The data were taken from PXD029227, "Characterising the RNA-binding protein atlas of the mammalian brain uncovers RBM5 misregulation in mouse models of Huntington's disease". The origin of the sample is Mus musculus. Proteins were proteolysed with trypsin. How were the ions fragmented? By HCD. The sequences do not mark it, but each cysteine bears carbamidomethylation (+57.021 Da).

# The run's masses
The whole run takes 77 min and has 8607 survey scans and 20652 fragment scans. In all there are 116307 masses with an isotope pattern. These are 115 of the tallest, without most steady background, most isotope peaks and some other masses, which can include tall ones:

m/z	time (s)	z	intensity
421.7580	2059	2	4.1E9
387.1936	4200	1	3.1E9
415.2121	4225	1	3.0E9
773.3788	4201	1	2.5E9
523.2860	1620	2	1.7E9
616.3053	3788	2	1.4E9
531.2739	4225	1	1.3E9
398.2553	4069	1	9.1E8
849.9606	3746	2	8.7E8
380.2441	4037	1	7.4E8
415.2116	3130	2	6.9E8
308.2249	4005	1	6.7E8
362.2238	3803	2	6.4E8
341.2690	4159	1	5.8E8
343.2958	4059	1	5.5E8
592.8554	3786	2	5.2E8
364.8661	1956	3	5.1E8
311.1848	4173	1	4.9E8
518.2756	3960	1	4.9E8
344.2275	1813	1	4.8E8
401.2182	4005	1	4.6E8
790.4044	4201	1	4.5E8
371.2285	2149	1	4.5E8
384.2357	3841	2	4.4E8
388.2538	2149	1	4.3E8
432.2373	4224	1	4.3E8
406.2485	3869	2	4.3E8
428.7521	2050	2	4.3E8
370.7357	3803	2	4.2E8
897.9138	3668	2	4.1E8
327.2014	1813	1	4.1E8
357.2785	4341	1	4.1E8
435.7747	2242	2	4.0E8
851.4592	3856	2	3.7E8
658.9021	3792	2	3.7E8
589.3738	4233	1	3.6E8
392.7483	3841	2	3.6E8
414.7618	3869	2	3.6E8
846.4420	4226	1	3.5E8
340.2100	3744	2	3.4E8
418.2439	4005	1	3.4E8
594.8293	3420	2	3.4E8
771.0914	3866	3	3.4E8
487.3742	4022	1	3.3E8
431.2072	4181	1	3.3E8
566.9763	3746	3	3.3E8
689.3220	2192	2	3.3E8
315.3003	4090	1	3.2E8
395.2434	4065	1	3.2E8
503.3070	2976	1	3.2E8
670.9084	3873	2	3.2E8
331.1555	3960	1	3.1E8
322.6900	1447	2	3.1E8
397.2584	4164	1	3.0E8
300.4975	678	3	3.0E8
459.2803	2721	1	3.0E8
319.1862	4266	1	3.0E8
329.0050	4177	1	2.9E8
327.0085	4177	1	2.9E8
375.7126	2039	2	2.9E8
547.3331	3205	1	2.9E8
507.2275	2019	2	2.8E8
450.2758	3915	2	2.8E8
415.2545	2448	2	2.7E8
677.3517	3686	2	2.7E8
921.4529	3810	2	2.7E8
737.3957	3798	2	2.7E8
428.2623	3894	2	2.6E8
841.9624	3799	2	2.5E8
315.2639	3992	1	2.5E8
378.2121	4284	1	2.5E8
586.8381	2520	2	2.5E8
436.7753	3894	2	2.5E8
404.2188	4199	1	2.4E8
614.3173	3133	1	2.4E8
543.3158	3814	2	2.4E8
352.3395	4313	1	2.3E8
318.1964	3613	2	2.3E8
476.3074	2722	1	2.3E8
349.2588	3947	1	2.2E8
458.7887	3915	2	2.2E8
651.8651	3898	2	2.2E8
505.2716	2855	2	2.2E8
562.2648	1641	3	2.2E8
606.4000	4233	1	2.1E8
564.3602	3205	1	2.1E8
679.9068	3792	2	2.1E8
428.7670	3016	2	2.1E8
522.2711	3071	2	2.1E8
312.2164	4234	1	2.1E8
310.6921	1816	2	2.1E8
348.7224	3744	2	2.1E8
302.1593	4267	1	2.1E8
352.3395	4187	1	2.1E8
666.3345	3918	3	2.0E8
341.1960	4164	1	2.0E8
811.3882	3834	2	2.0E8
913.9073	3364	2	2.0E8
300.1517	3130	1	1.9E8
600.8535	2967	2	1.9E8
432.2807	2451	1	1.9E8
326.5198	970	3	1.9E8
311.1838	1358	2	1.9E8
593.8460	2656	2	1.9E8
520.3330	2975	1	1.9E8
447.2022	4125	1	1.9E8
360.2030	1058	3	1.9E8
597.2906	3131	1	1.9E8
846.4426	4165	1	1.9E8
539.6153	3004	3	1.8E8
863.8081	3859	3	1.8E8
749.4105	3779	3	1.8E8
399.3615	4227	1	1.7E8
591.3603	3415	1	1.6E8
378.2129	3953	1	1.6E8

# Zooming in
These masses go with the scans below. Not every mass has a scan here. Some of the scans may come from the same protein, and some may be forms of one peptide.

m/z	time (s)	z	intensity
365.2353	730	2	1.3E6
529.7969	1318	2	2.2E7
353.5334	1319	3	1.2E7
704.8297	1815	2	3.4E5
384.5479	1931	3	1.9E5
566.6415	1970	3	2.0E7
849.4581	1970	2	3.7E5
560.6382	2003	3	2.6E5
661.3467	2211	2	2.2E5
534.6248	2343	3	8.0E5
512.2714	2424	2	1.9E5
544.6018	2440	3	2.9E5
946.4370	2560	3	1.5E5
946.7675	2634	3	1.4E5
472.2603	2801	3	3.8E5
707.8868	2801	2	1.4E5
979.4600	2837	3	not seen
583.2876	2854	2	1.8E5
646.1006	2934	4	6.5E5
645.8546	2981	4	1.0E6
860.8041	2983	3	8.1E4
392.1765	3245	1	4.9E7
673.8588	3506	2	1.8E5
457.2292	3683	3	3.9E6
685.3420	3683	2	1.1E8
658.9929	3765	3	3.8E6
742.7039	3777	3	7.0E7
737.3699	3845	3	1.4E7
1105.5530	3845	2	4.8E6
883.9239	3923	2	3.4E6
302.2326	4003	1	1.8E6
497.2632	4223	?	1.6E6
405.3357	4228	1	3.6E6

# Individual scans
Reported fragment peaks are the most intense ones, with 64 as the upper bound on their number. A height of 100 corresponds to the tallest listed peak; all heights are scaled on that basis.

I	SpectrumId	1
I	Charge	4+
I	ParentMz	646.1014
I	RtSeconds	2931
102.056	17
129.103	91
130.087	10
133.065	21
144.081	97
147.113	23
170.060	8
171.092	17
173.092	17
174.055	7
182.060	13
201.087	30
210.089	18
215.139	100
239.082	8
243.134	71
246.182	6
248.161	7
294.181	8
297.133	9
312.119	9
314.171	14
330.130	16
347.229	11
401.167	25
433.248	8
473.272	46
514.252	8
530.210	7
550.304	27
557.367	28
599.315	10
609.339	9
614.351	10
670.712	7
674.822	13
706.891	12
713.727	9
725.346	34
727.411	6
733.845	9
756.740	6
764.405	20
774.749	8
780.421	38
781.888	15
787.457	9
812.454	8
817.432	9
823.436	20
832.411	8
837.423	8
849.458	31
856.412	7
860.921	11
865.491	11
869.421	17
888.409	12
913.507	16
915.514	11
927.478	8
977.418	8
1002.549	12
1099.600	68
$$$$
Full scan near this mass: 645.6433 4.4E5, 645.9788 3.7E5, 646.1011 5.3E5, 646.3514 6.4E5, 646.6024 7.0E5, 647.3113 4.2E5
Ion assignments:
147.113	y1
246.182	y2
347.229	y3
557.367	y5
787.457	y7
915.514	y9
1002.549	y10
1099.600	y11
550.304	y11^2
614.351	y12^2
706.891	y14^2
764.405	y15^2
849.458	y17^2
913.507	y18^2
609.339	y18^3
670.712	y20^3
713.727	y21^3
756.740	y22^3
780.421	y23^3
823.436	y24^3
243.134	b2
314.171	b3
129.103	y1-18
130.087	y1-17
215.139	a2
173.092	int AT
201.087	int EA
312.119	int EAE-18
330.130	int EAE
401.167	int AEEA
102.056	E immonium
Sequences that fit: {"IEAEEAIKGLN[+0.9840]GQKPSGATEPITVK": 0.98}

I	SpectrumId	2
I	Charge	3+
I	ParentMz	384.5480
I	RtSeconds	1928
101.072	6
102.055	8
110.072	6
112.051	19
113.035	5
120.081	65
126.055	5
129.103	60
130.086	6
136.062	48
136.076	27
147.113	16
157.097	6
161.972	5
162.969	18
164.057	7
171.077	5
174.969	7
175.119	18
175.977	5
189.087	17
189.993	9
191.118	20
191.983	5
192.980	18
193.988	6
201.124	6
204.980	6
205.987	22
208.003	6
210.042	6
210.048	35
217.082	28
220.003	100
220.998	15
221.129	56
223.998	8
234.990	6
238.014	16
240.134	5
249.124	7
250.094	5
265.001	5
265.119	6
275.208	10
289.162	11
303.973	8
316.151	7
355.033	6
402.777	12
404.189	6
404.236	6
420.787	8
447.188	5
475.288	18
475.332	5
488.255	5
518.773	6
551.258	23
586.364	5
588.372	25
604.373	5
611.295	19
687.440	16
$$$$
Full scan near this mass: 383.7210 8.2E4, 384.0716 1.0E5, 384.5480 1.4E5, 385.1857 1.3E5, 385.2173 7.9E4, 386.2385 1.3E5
Ion assignments:
147.113	y1
275.208	y2
475.288	y4
588.372	y5
687.440	y6
249.124	b2
129.103	y1-18
130.086	y1-17
447.188	b4-18
221.129	a2
316.151	int SEV
102.055	E immonium
120.081	F immonium
Sequences that fit: {"TFSEVLAEKK": 0.99}

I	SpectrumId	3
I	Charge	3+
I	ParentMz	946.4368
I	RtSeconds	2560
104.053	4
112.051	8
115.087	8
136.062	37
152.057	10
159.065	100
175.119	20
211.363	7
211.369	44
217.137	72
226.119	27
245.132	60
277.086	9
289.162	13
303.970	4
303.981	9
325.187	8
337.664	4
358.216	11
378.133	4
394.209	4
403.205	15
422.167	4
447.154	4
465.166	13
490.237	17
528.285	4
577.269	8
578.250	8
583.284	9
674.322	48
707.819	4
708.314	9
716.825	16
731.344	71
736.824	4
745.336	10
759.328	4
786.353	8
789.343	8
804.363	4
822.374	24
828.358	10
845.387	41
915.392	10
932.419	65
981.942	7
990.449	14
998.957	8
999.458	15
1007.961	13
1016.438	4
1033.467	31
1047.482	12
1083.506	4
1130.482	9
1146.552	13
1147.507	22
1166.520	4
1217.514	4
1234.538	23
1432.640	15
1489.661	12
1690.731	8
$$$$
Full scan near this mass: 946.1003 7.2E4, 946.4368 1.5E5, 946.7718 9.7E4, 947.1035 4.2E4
Ion assignments:
175.119	y1
289.162	y2
403.205	y3
490.237	y4
577.269	y5
674.322	y6
337.664	y6^2
731.344	y7
845.387	y8
932.419	y9
1033.467	y10
1147.507	y11
1234.538	y12
1432.640	y14
716.825	y14^2
1489.661	y15
745.336	y15^2
1690.731	y17
1007.961	y20^2
245.132	b2
358.216	b3
822.374	b7
1047.482	b9
1146.552	b10
828.358	y8-17
915.392	y9-17
1016.438	y10-17
1130.482	y11-17
1217.514	y12-17
707.819	y14-18^2
708.314	y14-17^2
736.824	y15-17^2
998.957	y20-18^2
999.458	y20-17^2
528.285	b5-18
804.363	b7-18
217.137	a2
226.119	int PQ
277.086	int M[+15.9949]E
325.187	int PQV
378.133	int TM[+15.9949]E
465.166	int STM[+15.9949]E
583.284	int PQVSNG
104.053	M immonium
Sequences that fit: {"MIISTM[+15.9949]EPQVSNGPTSNTSNGPSSNNR via the M+1 peak": 0.99}

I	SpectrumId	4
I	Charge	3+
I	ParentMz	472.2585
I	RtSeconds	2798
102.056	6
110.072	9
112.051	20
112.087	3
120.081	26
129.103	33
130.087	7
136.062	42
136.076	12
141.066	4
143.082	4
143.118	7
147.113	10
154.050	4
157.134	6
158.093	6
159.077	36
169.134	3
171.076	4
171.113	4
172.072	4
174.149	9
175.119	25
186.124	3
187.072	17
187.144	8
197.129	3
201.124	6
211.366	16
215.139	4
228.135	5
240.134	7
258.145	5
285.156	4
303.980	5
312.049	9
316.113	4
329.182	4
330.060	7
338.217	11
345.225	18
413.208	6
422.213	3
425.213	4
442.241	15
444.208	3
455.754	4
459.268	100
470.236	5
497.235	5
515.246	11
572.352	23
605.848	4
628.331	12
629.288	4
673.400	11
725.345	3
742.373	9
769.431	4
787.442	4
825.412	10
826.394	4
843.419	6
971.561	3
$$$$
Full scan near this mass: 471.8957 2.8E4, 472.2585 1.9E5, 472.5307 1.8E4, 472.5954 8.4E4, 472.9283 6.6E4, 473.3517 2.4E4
Ion assignments:
175.119	y1
345.225	y3
459.268	y4
572.352	y5
673.400	y6
787.442	y7
971.561	y9
187.072	b2
316.113	b3
444.208	b4
515.246	b5
628.331	b6
742.373	b7
843.419	b8
422.213	b8^2
158.093	y1-17
442.241	y4-17
769.431	y7-18
605.848	y11-18^2
497.235	b5-18
725.345	b7-17
825.412	b8-18
826.394	b8-17
413.208	b8-18^2
159.077	a2
143.118	int GL-28
171.113	int GL
172.072	int NG
187.144	int TL-28
197.129	int TL-18
215.139	int TL
228.135	int IN
240.134	int EK-18
258.145	int EK
285.156	int LNG
329.182	int AEK
102.056	E immonium
112.087	R-17 immonium
Sequences that fit: {"DAEKAINTLNGLR": 0.99}

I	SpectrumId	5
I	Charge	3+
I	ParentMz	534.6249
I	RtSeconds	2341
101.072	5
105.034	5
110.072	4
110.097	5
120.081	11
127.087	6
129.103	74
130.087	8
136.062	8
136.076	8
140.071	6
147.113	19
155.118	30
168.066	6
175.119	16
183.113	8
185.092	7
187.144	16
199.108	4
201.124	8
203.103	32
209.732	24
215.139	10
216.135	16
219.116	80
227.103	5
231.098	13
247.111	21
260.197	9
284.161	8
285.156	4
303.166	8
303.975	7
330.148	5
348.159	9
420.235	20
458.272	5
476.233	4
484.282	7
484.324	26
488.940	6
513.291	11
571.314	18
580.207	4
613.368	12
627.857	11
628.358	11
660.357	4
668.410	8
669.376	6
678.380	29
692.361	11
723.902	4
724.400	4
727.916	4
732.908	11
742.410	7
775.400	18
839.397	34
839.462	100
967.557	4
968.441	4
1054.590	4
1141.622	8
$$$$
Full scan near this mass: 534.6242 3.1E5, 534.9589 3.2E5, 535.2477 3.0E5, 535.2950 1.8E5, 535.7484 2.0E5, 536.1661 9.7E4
Ion assignments:
175.119	y1
484.324	y4
613.368	y5
742.410	y6
839.462	y7
420.235	y7^2
967.557	y8
484.282	y8^2
1054.590	y9
1141.622	y10
571.314	y10^2
627.857	y11^2
678.380	y12^2
727.916	y13^2
247.111	b2
348.159	b3
724.400	y6-18
669.376	y12-18^2
183.113	b2-64
284.161	b3-64
330.148	b3-18
219.116	a2
513.291	prec-64^3
187.144	int TL-28
199.108	int PE-28
201.124	int VT
215.139	int TL
216.135	int SK
227.103	int PE
285.156	int SSK-18
303.166	int SSK
628.358	y11^2 M+1
Sequences that fit: {"M[+15.9949]VTLSSKPEEPLVR": 0.99}

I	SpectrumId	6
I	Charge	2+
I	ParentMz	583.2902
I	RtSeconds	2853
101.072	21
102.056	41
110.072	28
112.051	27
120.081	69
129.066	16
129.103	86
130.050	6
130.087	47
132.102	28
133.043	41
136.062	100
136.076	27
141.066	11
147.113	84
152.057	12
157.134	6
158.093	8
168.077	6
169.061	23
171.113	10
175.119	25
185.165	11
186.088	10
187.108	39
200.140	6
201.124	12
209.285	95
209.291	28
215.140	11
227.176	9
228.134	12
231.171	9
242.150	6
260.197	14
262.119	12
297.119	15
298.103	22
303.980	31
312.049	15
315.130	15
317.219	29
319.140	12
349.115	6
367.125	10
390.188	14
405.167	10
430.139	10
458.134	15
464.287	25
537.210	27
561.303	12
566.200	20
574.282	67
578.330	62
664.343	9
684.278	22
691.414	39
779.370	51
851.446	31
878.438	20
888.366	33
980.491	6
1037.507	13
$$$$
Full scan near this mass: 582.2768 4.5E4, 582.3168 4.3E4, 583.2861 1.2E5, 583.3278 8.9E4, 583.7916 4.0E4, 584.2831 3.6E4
Ion assignments:
147.113	y1
260.197	y2
317.219	y3
464.287	y4
578.330	y5
691.414	y6
851.446	y7
980.491	y8
1037.507	y9
186.088	b2
315.130	b3
129.103	y1-18
130.087	y1-17
561.303	y5-17
168.077	b2-18
169.061	b2-17
297.119	b3-18
298.103	b3-17
458.134	b4-17
684.278	b6-18
888.366	b8-18
101.072	a1
158.093	a2
574.282	prec-18^2
171.113	int GI
200.140	int LN-28
228.134	int LN
262.119	int NF
319.140	int NFG
102.056	E immonium
120.081	F immonium
133.043	C(cam) immonium
Sequences that fit: {"QGECLNFGIK": 0.99}

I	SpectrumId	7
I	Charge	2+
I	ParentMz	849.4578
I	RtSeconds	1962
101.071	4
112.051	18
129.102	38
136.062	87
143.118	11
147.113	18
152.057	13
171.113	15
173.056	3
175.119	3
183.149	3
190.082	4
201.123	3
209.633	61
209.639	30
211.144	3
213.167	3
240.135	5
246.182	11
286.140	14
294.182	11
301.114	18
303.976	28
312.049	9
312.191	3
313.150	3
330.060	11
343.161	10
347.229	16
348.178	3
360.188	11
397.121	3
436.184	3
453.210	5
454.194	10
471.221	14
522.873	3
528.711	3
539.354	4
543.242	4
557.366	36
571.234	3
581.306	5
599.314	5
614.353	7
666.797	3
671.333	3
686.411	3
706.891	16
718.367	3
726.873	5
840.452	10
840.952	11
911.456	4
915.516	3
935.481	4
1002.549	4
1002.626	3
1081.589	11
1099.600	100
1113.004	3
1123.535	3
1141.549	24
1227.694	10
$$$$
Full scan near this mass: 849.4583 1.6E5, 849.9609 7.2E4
Relative to scan 1, the neutral mass is about 883.48 Da lighter. Recurring here: scan 1's y2, y3, y5, y9, y10, y11, y12^2 and y14^2.
Ion assignments:
147.113	y1
246.182	y2
347.229	y3
557.366	y5
686.411	y6
915.516	y9
1002.549	y10
1099.600	y11
1227.694	y12
614.353	y12^2
706.891	y14^2
171.113	b2
286.140	b3
343.161	b4
471.221	b5
599.314	b6
911.456	b10
1141.549	b12
726.873	b15^2
129.102	y1-18
539.354	y5-18
1081.589	y11-18
453.210	b5-18
454.194	b5-17
581.306	b6-18
1123.535	b12-18
143.118	a2
840.452	prec-18^2
840.952	prec-17^2
173.056	int N[+0.9840]G
183.149	int PI-28
201.123	int TV
211.144	int PI
294.182	int PIT-18
301.114	int N[+0.9840]GQ
312.191	int PIT
313.150	int PSGA
543.242	int PSGATE
101.071	Q immonium
Sequences that fit: {"GLN[+0.9840]GQKPSGATEPITVK": 0.99}

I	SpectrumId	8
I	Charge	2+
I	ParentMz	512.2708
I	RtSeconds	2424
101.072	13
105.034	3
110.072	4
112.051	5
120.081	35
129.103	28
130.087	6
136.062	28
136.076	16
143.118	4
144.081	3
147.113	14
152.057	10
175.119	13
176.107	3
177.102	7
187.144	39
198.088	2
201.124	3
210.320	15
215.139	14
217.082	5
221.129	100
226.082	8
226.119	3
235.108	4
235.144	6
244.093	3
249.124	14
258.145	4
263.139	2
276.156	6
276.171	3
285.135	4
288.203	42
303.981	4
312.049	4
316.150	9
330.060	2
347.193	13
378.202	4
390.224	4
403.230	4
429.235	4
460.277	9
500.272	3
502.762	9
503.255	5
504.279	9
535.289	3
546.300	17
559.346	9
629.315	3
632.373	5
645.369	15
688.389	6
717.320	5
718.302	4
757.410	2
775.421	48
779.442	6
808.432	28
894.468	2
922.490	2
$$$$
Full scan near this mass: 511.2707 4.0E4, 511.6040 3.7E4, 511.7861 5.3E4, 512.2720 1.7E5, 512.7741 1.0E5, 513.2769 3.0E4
Against scan 2, this peptide measures about 128.10 Da lighter. The peaks in common include scan 2's b2 and y1. Shifted by that mass: scan 2's y4 to 347.193 (y3 here), y5 to 460.277 (y4 here), y6 to 559.346 (y5 here).
Ion assignments:
147.113	y1
276.156	y2
347.193	y3
460.277	y4
559.346	y5
688.389	y6
775.421	y7
922.490	y8
249.124	b2
129.103	y1-18
130.087	y1-17
258.145	y2-18
757.410	y7-18
221.129	a2
316.150	int SEV
429.235	int SEVL
120.081	F immonium
Sequences that fit: {"TFSEVLAEK": 0.99}

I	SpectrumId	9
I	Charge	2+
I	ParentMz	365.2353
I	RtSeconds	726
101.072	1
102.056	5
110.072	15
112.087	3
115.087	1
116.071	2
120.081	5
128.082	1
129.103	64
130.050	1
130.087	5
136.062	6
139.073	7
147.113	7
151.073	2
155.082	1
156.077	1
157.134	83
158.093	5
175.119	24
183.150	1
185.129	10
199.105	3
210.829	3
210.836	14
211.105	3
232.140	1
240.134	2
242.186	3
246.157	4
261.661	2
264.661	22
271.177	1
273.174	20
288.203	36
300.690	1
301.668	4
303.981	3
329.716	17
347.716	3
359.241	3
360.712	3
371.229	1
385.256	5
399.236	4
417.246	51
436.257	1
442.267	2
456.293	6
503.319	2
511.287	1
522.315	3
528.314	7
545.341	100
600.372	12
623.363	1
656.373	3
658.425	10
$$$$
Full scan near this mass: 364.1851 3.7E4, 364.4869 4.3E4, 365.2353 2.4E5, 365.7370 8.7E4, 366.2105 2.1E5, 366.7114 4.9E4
Ion assignments: no assignments
Sequences that fit: not identified

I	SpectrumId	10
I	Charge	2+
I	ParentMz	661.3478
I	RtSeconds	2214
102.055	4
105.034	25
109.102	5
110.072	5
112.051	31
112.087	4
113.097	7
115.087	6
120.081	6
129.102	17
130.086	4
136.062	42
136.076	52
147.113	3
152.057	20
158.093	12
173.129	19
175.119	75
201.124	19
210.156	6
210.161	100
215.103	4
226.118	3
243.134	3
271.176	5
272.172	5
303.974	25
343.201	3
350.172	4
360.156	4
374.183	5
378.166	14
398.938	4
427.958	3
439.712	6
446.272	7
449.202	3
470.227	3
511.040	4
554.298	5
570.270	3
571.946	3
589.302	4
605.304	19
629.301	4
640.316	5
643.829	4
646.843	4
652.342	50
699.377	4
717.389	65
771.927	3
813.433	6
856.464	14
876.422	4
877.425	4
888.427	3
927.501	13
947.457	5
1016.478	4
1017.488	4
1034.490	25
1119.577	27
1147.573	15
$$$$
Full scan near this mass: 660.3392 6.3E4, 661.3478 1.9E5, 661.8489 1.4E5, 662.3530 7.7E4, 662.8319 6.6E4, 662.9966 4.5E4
Ion assignments:
175.119	y1
446.272	y4
717.389	y7
554.298	y10^2
215.103	b2
378.166	b3
449.202	b4
605.304	b5
876.422	b8
947.457	b9
1034.490	b10
1147.573	b11
158.093	y1-17
271.176	y2-17
699.377	y7-18
856.464	y8-17
927.501	y9-17
589.302	y11-17^2
360.156	b3-18
1016.478	b10-18
350.172	a3
1119.577	a11
652.342	prec-18^2
173.129	int SI-28
201.124	int SI
112.087	R-17 immonium
136.076	Y immonium
877.425	b8 M+1
1017.488	b10-18 M+1
Sequences that fit: {"[+27.9949]-VSYARPSSASIR": 0.85, "another sequence or form": 0.15}

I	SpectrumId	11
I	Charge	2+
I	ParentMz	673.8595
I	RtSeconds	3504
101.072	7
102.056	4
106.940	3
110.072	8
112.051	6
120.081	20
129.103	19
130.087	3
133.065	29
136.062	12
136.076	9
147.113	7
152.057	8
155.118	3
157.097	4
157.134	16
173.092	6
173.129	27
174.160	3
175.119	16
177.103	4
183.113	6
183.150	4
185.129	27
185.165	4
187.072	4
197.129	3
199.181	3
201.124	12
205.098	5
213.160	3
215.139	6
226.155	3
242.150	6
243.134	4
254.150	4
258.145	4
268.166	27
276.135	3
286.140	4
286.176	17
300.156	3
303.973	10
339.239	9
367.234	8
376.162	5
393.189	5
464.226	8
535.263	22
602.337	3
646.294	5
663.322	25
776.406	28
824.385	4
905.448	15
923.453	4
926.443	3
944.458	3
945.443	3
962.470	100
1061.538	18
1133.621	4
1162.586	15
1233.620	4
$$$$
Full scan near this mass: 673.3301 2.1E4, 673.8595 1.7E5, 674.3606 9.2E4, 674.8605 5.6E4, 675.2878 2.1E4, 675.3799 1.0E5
Ion assignments:
175.119	y1
393.189	y2
464.226	y3
535.263	y4
663.322	y5
776.406	y6
905.448	y7
962.470	y8
1061.538	y9
1162.586	y10
1233.620	y11
185.129	b2
286.176	b3
376.162	y2-17
646.294	y5-17
944.458	y8-18
945.443	y8-17
268.166	b3-18
367.234	b4-18
157.134	a2
129.103	int VG-28
157.097	int VG
173.092	int AT
173.129	int TV-28
183.113	int TV-18
187.072	int GE
201.124	int TV
215.139	int EL-28
242.150	int LQ
243.134	int EL
258.145	int TVG
286.140	int VGE
300.156	int GEL
101.072	Q immonium
102.056	E immonium
Sequences that fit: {"LATVGELQAAW[+31.9898]R": 0.90}

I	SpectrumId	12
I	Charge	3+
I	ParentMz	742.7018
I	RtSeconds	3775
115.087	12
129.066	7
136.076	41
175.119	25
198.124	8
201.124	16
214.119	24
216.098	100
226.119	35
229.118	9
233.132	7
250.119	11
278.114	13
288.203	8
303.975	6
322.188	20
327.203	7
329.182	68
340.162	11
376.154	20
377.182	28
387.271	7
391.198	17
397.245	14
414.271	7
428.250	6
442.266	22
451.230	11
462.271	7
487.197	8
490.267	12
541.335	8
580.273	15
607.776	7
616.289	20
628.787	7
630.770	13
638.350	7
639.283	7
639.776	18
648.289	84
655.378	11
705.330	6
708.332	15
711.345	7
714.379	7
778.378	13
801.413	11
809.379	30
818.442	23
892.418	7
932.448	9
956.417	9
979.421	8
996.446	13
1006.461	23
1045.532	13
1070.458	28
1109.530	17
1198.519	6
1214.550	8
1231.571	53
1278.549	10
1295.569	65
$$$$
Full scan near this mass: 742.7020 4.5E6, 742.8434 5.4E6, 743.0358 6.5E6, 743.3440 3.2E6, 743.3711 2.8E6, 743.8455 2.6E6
Ion assignments:
175.119	y1
322.188	y2
451.230	y3
226.119	y3^2
580.273	y4
708.332	y5
809.379	y6
956.417	y7
1070.458	y8
1198.519	y9
1295.569	y10
648.289	y10^2
216.098	b2
329.182	b3
442.266	b4
541.335	b5
655.378	b6
818.442	b7
892.418	y7-64
1006.461	y8-64
1231.571	y10-64
1278.549	y10-17
616.289	y10-64^2
639.283	y10-18^2
639.776	y10-17^2
638.350	b6-17
801.413	b7-17
414.271	a4
214.119	int VN
250.119	int NY-28
278.114	int NY
327.203	int IVN
340.162	int PQN
377.182	int VNY
391.198	int NYL
487.197	int PQNM[+15.9949]
490.267	int IVNY
136.076	Y immonium
Sequences that fit: {"TNLIVNYLPQNM[+15.9949]TQEEFR": 0.99}

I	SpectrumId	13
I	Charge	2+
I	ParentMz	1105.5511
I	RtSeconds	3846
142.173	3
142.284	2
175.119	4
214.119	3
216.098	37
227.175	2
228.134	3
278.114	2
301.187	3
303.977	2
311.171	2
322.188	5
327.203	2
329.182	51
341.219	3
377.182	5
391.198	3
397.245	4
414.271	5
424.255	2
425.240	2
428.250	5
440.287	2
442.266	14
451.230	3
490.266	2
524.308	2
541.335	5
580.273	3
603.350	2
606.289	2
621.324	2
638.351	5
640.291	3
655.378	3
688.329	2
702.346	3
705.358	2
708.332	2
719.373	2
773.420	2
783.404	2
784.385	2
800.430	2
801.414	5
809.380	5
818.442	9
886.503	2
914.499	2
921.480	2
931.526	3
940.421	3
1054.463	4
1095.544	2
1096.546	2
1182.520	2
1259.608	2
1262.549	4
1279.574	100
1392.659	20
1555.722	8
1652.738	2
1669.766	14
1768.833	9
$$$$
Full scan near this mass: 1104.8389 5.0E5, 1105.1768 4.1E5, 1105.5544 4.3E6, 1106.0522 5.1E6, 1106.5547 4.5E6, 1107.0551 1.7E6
Compared with scan 12, the neutral mass is about 16.00 Da lighter. The peaks in common include that scan's b6, b7, y1, y2, y3, y4, y5 and y6. Shifted by that mass, divided by the ion's charge: that scan's y7 to 940.421, y8 to 1054.463, y9 to 1182.520, y10 to 1279.574, y10^2 to 640.291.
Ion assignments:
175.119	y1
322.188	y2
451.230	y3
580.273	y4
708.332	y5
809.380	y6
940.421	y7
1054.463	y8
1182.520	y9
1279.574	y10
640.291	y10^2
1392.659	y11
1555.722	y12
1669.766	y13
1768.833	y14
216.098	b2
329.182	b3
442.266	b4
541.335	b5
655.378	b6
818.442	b7
931.526	b8
1262.549	y10-17
1652.738	y13-17
311.171	b3-18
424.255	b4-18
425.240	b4-17
524.308	b5-17
638.351	b6-17
800.430	b7-18
801.414	b7-17
914.499	b8-17
301.187	a3
414.271	a4
1096.546	prec-18^2
214.119	int VN
227.175	int LI
228.134	int NL
278.114	int NY
327.203	int IVN
341.219	int NLI
377.182	int VNY
391.198	int NYL
440.287	int NLIV
490.266	int IVNY
Sequences that fit: {"TNLIVNYLPQNMTQEEFR": 0.99}

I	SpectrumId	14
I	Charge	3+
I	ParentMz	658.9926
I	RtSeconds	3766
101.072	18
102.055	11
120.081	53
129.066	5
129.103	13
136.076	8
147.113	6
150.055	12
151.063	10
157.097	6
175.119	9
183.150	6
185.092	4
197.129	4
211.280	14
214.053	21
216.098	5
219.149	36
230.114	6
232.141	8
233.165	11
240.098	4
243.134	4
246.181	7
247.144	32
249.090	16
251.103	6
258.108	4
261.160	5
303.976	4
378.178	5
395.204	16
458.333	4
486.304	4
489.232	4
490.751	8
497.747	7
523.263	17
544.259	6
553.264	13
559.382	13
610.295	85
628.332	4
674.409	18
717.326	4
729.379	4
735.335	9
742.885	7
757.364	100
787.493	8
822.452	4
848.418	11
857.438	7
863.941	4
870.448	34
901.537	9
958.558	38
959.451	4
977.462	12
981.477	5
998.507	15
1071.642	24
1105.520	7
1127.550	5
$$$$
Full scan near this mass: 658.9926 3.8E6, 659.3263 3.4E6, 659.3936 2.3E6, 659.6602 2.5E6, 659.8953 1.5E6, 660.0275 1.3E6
Ion assignments:
175.119	y1
232.141	y2
395.204	y3
523.263	y4
610.295	y5
757.364	y6
870.448	y7
998.507	y8
1127.550	y9
863.941	y14^2
249.090	b2
735.335	b6
848.418	b7
977.462	b8
489.232	b8^2
1105.520	b9
553.264	b9^2
378.178	y3-17
981.477	y8-17
490.751	y8-18^2
185.092	b2-64
717.326	b6-18
959.451	b8-18
544.259	b9-18^2
216.098	int SQ
230.114	int TQ
233.165	int LF-28
240.098	int EQ-18
243.134	int EL
258.108	int EQ
261.160	int LF
101.072	Q immonium
102.055	E immonium
120.081	F immonium
136.076	Y immonium
Sequences that fit: {"TM[+15.9949]TQKELEQLFSQYGR": 0.99}

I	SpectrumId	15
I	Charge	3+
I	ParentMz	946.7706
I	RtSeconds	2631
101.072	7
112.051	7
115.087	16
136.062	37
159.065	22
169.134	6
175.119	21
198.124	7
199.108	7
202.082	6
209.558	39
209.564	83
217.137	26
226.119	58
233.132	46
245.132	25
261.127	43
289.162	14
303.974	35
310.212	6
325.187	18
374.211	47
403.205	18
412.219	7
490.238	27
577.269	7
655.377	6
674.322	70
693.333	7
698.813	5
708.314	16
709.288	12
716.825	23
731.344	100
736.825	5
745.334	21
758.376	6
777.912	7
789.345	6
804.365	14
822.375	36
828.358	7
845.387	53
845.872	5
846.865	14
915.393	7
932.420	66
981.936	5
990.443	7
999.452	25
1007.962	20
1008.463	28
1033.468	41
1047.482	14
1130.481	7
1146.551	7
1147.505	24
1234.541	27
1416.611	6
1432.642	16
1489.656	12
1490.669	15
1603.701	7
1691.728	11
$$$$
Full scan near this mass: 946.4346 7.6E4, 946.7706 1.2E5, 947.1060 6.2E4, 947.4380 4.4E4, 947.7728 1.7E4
Ion assignments:
175.119	y1
289.162	y2
403.205	y3
490.238	y4
577.269	y5
674.322	y6
731.344	y7
845.387	y8
932.420	y9
1033.468	y10
1147.505	y11
1234.541	y12
1432.642	y14
716.825	y14^2
1489.656	y15
745.334	y15^2
1603.701	y16
845.872	y17^2
1007.962	y20^2
261.127	b2
374.211	b3
693.333	b6
822.375	b7
1047.482	b9
1146.551	b10
828.358	y8-17
915.393	y9-17
1130.481	y11-17
708.314	y14-17^2
736.825	y15-17^2
999.452	y20-17^2
310.212	b3-64
758.376	b7-64
804.365	b7-18
233.132	a2
198.124	int PQ-28
199.108	int PT
202.082	int SN
226.119	int PQ
325.187	int PQV
412.219	int PQVS
101.072	Q immonium
1008.463	y20^2 M+1
1490.669	y15 M+1
Sequences that fit: {"M[+15.9949]IISTMEPQVSNGPTSNTSNGPSSNNR via the M+2 peak": 0.95}

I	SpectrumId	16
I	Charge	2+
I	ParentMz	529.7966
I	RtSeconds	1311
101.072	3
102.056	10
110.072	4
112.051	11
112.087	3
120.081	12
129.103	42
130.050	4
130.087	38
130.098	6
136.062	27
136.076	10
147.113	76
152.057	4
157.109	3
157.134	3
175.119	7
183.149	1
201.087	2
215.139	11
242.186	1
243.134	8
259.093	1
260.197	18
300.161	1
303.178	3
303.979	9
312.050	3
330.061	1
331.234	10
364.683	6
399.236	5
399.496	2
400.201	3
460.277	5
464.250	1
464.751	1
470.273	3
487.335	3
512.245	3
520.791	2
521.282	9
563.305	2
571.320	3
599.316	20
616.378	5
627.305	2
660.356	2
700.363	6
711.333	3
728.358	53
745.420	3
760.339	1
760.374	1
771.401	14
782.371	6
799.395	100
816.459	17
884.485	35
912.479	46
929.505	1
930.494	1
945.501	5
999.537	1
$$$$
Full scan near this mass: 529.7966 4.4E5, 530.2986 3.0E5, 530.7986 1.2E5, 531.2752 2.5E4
Ion assignments:
147.113	y1
260.197	y2
331.234	y3
460.277	y4
660.356	y6
399.236	b3
470.273	b4
599.316	b5
300.161	b5^2
728.358	b6
364.683	b6^2
799.395	b7
400.201	b7^2
912.479	b8
129.103	y1-18
130.087	y1-17
242.186	y2-18
711.333	b6-17
782.371	b7-17
571.320	a5
700.363	a6
771.401	a7
884.485	a8
520.791	prec-18^2
521.282	prec-17^2
201.087	int EA
215.139	int IE-28
243.134	int IE
259.093	int EE
102.056	E immonium
112.087	R-17 immonium
Sequences that fit: {"RIEAEEAIK": 0.99}

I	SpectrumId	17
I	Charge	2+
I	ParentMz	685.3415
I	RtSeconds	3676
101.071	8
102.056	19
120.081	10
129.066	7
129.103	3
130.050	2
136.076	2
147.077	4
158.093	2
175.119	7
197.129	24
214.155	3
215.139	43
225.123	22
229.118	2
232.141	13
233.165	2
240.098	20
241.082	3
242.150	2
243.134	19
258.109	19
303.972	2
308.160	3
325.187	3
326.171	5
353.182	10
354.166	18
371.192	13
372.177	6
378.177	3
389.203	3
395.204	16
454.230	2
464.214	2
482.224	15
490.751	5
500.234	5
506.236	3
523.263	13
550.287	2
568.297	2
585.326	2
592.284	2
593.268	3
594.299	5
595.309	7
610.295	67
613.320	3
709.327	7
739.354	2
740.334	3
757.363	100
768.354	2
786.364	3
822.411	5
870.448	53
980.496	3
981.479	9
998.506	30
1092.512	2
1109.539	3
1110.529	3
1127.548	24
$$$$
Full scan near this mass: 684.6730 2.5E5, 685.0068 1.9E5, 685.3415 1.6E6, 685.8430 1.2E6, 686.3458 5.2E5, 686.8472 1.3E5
Against scan 14, this peptide measures about 605.29 Da lighter. The peaks in common include that scan's y2, y3, y4, y5, y6, y7, y8 and y9. Moved by the same mass: scan 14's b7 to 243.134 (b2 here), b8 to 372.177 (b3 here), b9 to 500.234 (b4 here).
Ion assignments:
175.119	y1
232.141	y2
395.204	y3
523.263	y4
610.295	y5
757.363	y6
870.448	y7
998.506	y8
1127.548	y9
243.134	b2
372.177	b3
500.234	b4
613.320	b5
158.093	y1-17
378.177	y3-17
506.236	y4-17
592.284	y5-18
593.268	y5-17
739.354	y6-18
740.334	y6-17
980.496	y8-18
981.479	y8-17
490.751	y8-18^2
1109.539	y9-18
1110.529	y9-17
225.123	b2-18
354.166	b3-18
482.224	b4-18
595.309	b5-18
102.056	a1
215.139	a2
585.326	a5
214.155	int QL-28
240.098	int EQ-18
242.150	int QL
258.109	int EQ
353.182	int LEQ-18
371.192	int LEQ
101.071	Q immonium
120.081	F immonium
136.076	Y immonium
Sequences that fit: {"ELEQLFSQYGR": 0.99}

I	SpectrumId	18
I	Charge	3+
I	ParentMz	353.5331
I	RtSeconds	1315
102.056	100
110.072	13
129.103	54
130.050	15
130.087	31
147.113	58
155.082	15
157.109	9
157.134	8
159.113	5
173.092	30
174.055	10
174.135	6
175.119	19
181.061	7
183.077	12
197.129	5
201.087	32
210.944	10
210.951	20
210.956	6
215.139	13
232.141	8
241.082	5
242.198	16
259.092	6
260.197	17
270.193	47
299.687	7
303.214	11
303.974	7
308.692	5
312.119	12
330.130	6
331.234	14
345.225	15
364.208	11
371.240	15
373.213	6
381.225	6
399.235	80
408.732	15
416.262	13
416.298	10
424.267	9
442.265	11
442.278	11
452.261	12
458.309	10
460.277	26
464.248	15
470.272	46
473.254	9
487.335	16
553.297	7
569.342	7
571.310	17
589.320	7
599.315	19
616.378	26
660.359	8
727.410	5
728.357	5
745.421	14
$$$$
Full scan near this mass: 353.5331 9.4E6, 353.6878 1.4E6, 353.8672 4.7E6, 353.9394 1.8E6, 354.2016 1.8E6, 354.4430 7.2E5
Same neutral mass as scan 16, at another charge and at about the same time. Recurring here: that scan's b4, b5, b6, y1, y2, y3, y4 and y6.
Ion assignments:
147.113	y1
260.197	y2
331.234	y3
460.277	y4
589.320	y5
660.359	y6
270.193	b2
399.235	b3
470.272	b4
599.315	b5
728.357	b6
129.103	y1-18
130.087	y1-17
442.265	y4-18
571.310	y5-18
381.225	b3-18
452.261	b4-18
242.198	a2
371.240	a3
442.278	a4
312.119	int EAE-18
330.130	int EAE
102.056	E immonium
Sequences that fit: {"RIEAEEAIK": 0.99}

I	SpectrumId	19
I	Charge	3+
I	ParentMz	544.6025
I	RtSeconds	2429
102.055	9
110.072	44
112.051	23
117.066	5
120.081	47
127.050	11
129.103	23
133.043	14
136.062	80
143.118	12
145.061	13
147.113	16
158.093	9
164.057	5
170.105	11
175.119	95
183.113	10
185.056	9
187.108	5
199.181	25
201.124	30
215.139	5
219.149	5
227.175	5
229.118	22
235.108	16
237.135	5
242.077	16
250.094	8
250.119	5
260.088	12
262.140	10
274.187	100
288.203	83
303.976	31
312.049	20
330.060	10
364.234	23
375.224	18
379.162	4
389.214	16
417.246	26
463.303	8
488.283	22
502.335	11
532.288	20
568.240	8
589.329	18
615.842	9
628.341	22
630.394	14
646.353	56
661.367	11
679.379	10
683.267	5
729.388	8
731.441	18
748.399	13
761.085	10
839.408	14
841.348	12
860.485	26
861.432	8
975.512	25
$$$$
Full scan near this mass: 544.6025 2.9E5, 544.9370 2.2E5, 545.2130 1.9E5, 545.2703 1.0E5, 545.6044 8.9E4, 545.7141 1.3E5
Ion assignments:
175.119	y1
274.187	y2
389.214	y3
488.283	y4
589.329	y5
646.353	y6
227.175	b2
364.234	b3
463.303	b4
679.379	b6
839.408	b7
158.093	y1-17
628.341	y6-18
729.388	y7-64
661.367	b6-18
199.181	a2
102.055	E immonium
110.072	H immonium
133.043	C(cam) immonium
Sequences that fit: {"LLHVSECM[+15.9949]GTVDVR": 0.99}

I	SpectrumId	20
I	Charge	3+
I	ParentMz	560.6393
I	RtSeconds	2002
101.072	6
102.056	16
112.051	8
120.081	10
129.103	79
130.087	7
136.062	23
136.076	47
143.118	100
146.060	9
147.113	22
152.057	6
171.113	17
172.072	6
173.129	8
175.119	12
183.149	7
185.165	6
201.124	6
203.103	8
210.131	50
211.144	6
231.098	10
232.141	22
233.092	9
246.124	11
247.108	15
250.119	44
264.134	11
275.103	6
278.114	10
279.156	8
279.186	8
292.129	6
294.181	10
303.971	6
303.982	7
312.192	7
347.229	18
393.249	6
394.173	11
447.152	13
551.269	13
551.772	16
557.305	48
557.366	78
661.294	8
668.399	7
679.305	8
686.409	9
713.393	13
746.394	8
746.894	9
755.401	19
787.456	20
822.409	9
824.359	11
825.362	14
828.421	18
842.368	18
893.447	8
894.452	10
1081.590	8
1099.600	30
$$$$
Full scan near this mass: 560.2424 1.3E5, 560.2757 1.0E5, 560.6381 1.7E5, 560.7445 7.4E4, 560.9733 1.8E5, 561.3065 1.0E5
Ion assignments:
147.113	y1
347.229	y3
557.366	y5
279.186	y5^2
686.409	y6
787.456	y7
1099.600	y11
755.401	y15^2
171.113	b2
822.409	b9
893.447	b10
129.103	y1-18
130.087	y1-17
668.399	y6-18
1081.590	y11-18
746.394	y15-18^2
143.118	a2
294.181	int PIT-18
312.192	int PIT
102.056	E immonium
746.894	y15-18^2 M+1
Sequences that fit: {"GLNGQ[-17.0265]KPSGATEPITVK": 0.40, "GLN[-17.0265]GQKPSGATEPITVK": 0.35, "another sequence or form": 0.25}

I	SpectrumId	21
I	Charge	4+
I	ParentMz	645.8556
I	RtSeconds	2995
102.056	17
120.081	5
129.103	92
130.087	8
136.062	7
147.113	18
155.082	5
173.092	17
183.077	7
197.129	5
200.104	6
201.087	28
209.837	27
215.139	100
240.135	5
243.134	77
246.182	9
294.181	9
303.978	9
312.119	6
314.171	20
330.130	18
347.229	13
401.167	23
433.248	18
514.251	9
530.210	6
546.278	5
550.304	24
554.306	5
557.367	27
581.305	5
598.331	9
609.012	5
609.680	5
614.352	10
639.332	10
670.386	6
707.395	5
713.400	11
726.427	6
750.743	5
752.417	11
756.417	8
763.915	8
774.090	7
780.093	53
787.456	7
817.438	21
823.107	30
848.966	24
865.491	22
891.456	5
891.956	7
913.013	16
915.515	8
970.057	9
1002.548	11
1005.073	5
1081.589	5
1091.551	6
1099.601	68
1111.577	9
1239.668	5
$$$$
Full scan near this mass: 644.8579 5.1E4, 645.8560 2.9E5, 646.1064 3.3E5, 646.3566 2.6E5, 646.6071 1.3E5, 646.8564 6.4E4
Relative to scan 1, the neutral mass is about 0.98 Da lighter. Recurring here: scan 1's y3, y5, y7, y9, y10, y11, y11^2 and y12^2. Shifted by that mass, divided by the ion's charge: scan 1's y15^2 to 763.915, y17^2 to 848.966, y18^2 to 913.013, y18^3 to 609.012, y20^3 to 670.386.
Ion assignments:
147.113	y1
246.182	y2
347.229	y3
557.367	y5
787.456	y7
915.515	y9
1002.548	y10
1099.601	y11
550.304	y11^2
614.352	y12^2
763.915	y15^2
848.966	y17^2
913.013	y18^2
609.012	y18^3
1005.073	y20^2
670.386	y20^3
713.400	y21^3
756.417	y22^3
780.093	y23^3
823.107	y24^3
243.134	b2
314.171	b3
129.103	y1-18
130.087	y1-17
1081.589	y11-18
215.139	a2
155.082	int AT-18
173.092	int AT
183.077	int EA-18
201.087	int EA
312.119	int EAE-18
330.130	int EAE
401.167	int AEEA
102.056	E immonium
Sequences that fit: {"IEAEEAIKGLNGQKPSGATEPITVK": 0.99}

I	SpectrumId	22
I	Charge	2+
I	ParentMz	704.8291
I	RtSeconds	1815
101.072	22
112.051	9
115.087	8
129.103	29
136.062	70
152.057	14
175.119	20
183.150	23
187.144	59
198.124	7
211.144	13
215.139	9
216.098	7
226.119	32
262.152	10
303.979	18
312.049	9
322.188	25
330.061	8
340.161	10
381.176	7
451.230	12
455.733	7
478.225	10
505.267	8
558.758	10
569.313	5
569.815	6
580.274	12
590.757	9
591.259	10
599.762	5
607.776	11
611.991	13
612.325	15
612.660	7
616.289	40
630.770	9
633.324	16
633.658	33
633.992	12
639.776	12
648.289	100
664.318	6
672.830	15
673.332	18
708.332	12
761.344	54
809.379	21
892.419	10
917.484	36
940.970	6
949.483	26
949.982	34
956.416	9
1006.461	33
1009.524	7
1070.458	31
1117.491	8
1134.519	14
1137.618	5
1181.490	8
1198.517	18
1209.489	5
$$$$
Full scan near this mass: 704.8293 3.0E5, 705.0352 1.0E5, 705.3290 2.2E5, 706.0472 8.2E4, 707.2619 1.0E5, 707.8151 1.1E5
Compared with scan 12, this peptide measures about 817.44 Da lighter. The peaks in common include that scan's y3, y4, y5, y6, y7, y8, y9 and y10^2.
Ion assignments:
175.119	y1
322.188	y2
451.230	y3
580.274	y4
708.332	y5
809.379	y6
956.416	y7
1070.458	y8
1198.517	y9
599.762	y9^2
648.289	y10^2
211.144	b2
892.419	y7-64
1006.461	y8-64
1134.519	y9-64
1181.490	y9-17
590.757	y9-18^2
616.289	y10-64^2
639.776	y10-17^2
183.150	a2
672.830	prec-64^2
340.161	int PQN
101.072	Q immonium
591.259	y9-18^2 M+1
673.332	prec-64^2 M+1
Sequences that fit: {"LPQNM[+15.9949]TQEEFR": 0.99}

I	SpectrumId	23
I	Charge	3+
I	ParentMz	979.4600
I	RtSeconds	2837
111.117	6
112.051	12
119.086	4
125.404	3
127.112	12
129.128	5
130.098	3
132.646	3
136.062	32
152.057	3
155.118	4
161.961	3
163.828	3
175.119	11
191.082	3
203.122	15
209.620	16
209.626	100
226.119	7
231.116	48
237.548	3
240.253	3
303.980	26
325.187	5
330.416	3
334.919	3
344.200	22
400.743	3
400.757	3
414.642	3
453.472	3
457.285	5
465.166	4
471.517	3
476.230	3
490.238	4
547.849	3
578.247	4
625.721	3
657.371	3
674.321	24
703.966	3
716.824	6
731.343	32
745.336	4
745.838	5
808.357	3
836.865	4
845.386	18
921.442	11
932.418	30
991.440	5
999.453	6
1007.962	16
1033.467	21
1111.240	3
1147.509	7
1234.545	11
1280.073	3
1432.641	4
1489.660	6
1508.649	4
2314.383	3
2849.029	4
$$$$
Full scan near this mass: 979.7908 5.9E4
Ion assignments:
175.119	y1
490.238	y4
674.321	y6
731.343	y7
845.386	y8
932.418	y9
1033.467	y10
1147.509	y11
1234.545	y12
1432.641	y14
716.824	y14^2
1489.660	y15
745.336	y15^2
1007.962	y20^2
231.116	b2
344.200	b3
457.285	b4
921.442	b8
836.865	y17-18^2
999.453	y20-17^2
203.122	a2
226.119	int PQ
325.187	int PQV
465.166	int STM[+15.9949]E
745.838	y15^2 M+1
Sequences that fit: {"VMIISTM[+15.9949]EPQVSNGPTSNTSNGPSSNNR via the M+1 peak": 0.99}

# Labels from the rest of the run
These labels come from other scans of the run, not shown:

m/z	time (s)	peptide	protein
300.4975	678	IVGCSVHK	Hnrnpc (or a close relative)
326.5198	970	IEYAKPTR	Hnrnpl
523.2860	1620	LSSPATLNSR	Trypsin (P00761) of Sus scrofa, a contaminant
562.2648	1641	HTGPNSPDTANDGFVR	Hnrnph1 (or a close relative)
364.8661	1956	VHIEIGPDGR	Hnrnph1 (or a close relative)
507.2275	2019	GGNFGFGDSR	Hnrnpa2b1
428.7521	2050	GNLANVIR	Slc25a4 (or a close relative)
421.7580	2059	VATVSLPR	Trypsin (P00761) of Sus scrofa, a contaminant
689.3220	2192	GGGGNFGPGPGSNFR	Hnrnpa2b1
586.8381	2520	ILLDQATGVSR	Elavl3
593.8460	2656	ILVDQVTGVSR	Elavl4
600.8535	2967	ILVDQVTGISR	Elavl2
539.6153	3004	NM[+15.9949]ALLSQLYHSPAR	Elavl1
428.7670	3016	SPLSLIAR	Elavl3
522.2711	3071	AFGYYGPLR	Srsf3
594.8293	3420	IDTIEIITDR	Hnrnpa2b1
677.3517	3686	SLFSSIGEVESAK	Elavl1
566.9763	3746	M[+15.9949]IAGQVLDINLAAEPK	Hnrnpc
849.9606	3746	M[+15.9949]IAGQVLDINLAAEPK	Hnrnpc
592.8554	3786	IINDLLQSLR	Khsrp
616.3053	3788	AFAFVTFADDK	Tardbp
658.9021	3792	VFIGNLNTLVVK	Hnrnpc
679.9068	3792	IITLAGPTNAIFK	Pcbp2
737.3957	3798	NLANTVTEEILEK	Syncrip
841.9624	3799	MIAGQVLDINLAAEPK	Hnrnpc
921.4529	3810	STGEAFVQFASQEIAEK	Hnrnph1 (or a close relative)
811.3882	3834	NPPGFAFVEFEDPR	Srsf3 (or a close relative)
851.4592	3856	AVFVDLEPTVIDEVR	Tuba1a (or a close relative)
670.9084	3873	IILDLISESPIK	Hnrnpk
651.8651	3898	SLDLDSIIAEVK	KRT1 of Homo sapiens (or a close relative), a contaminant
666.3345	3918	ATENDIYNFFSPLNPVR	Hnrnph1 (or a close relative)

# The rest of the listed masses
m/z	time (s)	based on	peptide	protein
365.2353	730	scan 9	unassigned	-
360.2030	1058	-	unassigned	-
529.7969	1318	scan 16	RIEAEEAIK	Elavl4 (or a close relative)
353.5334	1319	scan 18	RIEAEEAIK	Elavl4 (or a close relative)
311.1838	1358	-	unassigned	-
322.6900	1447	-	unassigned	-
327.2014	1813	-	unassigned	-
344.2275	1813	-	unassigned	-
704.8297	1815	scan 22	LPQNM[+15.9949]TQEEFR	Elavl4
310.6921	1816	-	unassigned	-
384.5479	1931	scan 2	TFSEVLAEKK	Zc3h11a
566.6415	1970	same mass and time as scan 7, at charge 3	GLN[+0.9840]GQKPSGATEPITVK	Elavl4
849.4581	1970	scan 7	GLN[+0.9840]GQKPSGATEPITVK	Elavl4
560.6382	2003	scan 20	GLNGQ[-17.0265]KPSGATEPITVK (only a guess)	Elavl4, if the peptide is right
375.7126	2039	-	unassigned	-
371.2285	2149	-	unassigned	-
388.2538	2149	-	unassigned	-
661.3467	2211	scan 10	[+27.9949]-VSYARPSSASIR	Elavl4 (or a close relative)
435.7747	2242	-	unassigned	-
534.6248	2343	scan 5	M[+15.9949]VTLSSKPEEPLVR	Zc3h11a
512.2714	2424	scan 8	TFSEVLAEK	Zc3h11a
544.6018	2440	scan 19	LLHVSECM[+15.9949]GTVDVR	Slc8a2
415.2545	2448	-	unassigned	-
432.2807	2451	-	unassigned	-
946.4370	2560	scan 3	MIISTM[+15.9949]EPQVSNGPTSNTSNGPSSNNR via the M+1 peak	Elavl4
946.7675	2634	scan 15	M[+15.9949]IISTMEPQVSNGPTSNTSNGPSSNNR via the M+2 peak	Elavl4
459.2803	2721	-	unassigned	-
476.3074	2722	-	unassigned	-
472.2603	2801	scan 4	DAEKAINTLNGLR	Elavl4 (or a close relative)
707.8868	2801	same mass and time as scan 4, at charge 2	DAEKAINTLNGLR	Elavl4 (or a close relative)
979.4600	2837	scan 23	VMIISTM[+15.9949]EPQVSNGPTSNTSNGPSSNNR via the M+1 peak	a variant or close relative of Elavl4
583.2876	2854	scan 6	QGECLNFGIK	Zc3h11a
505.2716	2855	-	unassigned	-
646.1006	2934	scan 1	IEAEEAIKGLN[+0.9840]GQKPSGATEPITVK	Elavl4
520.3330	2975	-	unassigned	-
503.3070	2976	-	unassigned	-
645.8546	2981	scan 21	IEAEEAIKGLNGQKPSGATEPITVK	Elavl4
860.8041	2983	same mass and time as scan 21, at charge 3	IEAEEAIKGLNGQKPSGATEPITVK	Elavl4
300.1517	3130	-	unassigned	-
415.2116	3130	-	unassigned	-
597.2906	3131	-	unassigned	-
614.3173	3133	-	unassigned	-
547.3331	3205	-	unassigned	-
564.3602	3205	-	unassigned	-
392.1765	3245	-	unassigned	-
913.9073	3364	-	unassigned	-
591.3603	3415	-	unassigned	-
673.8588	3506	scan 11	LATVGELQAAW[+31.9898]R	Vcan
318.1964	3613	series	probably an ethoxylated polymer, in a series 44.026 Da apart in neutral mass	-
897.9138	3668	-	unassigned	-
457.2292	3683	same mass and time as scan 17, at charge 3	ELEQLFSQYGR	Elavl4 (or a close relative)
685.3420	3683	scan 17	ELEQLFSQYGR	Elavl4 (or a close relative)
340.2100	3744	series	probably an ethoxylated polymer, in a series 44.026 Da apart in neutral mass	-
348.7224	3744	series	probably an ethoxylated polymer, in a series 44.026 Da apart in neutral mass	-
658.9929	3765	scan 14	TM[+15.9949]TQKELEQLFSQYGR	Elavl4 (or a close relative)
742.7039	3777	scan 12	TNLIVNYLPQNM[+15.9949]TQEEFR	Elavl4
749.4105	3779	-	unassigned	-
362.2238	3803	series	probably an ethoxylated polymer, in a series 44.026 Da apart in neutral mass	-
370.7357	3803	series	probably an ethoxylated polymer, in a series 44.026 Da apart in neutral mass	-
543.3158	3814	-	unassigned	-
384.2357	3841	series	probably an ethoxylated polymer, in a series 44.026 Da apart in neutral mass	-
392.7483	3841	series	probably an ethoxylated polymer, in a series 44.026 Da apart in neutral mass	-
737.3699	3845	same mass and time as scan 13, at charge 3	TNLIVNYLPQNMTQEEFR	Elavl4
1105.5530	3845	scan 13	TNLIVNYLPQNMTQEEFR	Elavl4
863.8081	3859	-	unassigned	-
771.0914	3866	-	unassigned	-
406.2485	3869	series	probably an ethoxylated polymer, in a series 44.026 Da apart in neutral mass	-
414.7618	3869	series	probably an ethoxylated polymer, in a series 44.026 Da apart in neutral mass	-
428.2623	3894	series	probably an ethoxylated polymer, in a series 44.026 Da apart in neutral mass	-
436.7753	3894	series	probably an ethoxylated polymer, in a series 44.026 Da apart in neutral mass	-
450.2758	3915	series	probably an ethoxylated polymer, in a series 44.026 Da apart in neutral mass	-
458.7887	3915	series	probably an ethoxylated polymer, in a series 44.026 Da apart in neutral mass	-
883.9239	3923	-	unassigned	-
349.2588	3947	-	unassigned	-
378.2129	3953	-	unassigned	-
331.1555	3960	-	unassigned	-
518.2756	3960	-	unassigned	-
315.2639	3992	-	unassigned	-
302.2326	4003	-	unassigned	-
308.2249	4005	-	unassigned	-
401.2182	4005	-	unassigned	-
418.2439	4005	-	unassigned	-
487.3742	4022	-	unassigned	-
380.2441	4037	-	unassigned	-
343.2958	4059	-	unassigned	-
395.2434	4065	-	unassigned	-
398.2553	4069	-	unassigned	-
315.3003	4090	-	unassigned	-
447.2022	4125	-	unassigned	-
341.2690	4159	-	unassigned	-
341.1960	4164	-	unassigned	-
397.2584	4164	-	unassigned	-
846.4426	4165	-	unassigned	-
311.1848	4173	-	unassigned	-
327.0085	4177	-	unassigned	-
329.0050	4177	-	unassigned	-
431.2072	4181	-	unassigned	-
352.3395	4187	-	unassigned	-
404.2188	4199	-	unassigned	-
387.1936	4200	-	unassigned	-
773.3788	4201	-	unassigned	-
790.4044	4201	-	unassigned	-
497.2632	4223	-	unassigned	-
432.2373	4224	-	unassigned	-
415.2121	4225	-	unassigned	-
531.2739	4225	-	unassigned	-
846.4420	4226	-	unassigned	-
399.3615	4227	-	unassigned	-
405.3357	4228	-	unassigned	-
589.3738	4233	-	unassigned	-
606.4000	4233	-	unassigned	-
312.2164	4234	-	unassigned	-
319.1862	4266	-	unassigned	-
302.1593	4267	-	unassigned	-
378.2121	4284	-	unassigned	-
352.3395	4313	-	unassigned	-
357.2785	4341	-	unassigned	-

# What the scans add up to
- Scans 1, 3, 4, 7, 10, 12, 13, 14, 15, 16, 17, 18, 21, 22 and 23: 11 peptides of ELAV-like protein 4 (Elavl4, Q61701) or of its close relatives. Scan 20 may belong here too.
- Scans 2, 5, 6 and 8: 4 peptides of Zinc finger CCCH domain-containing protein 11A (Zc3h11a, Q6NZF1). These scans cover residues 206-215, 263-276 and 381-390 of its 792 residues.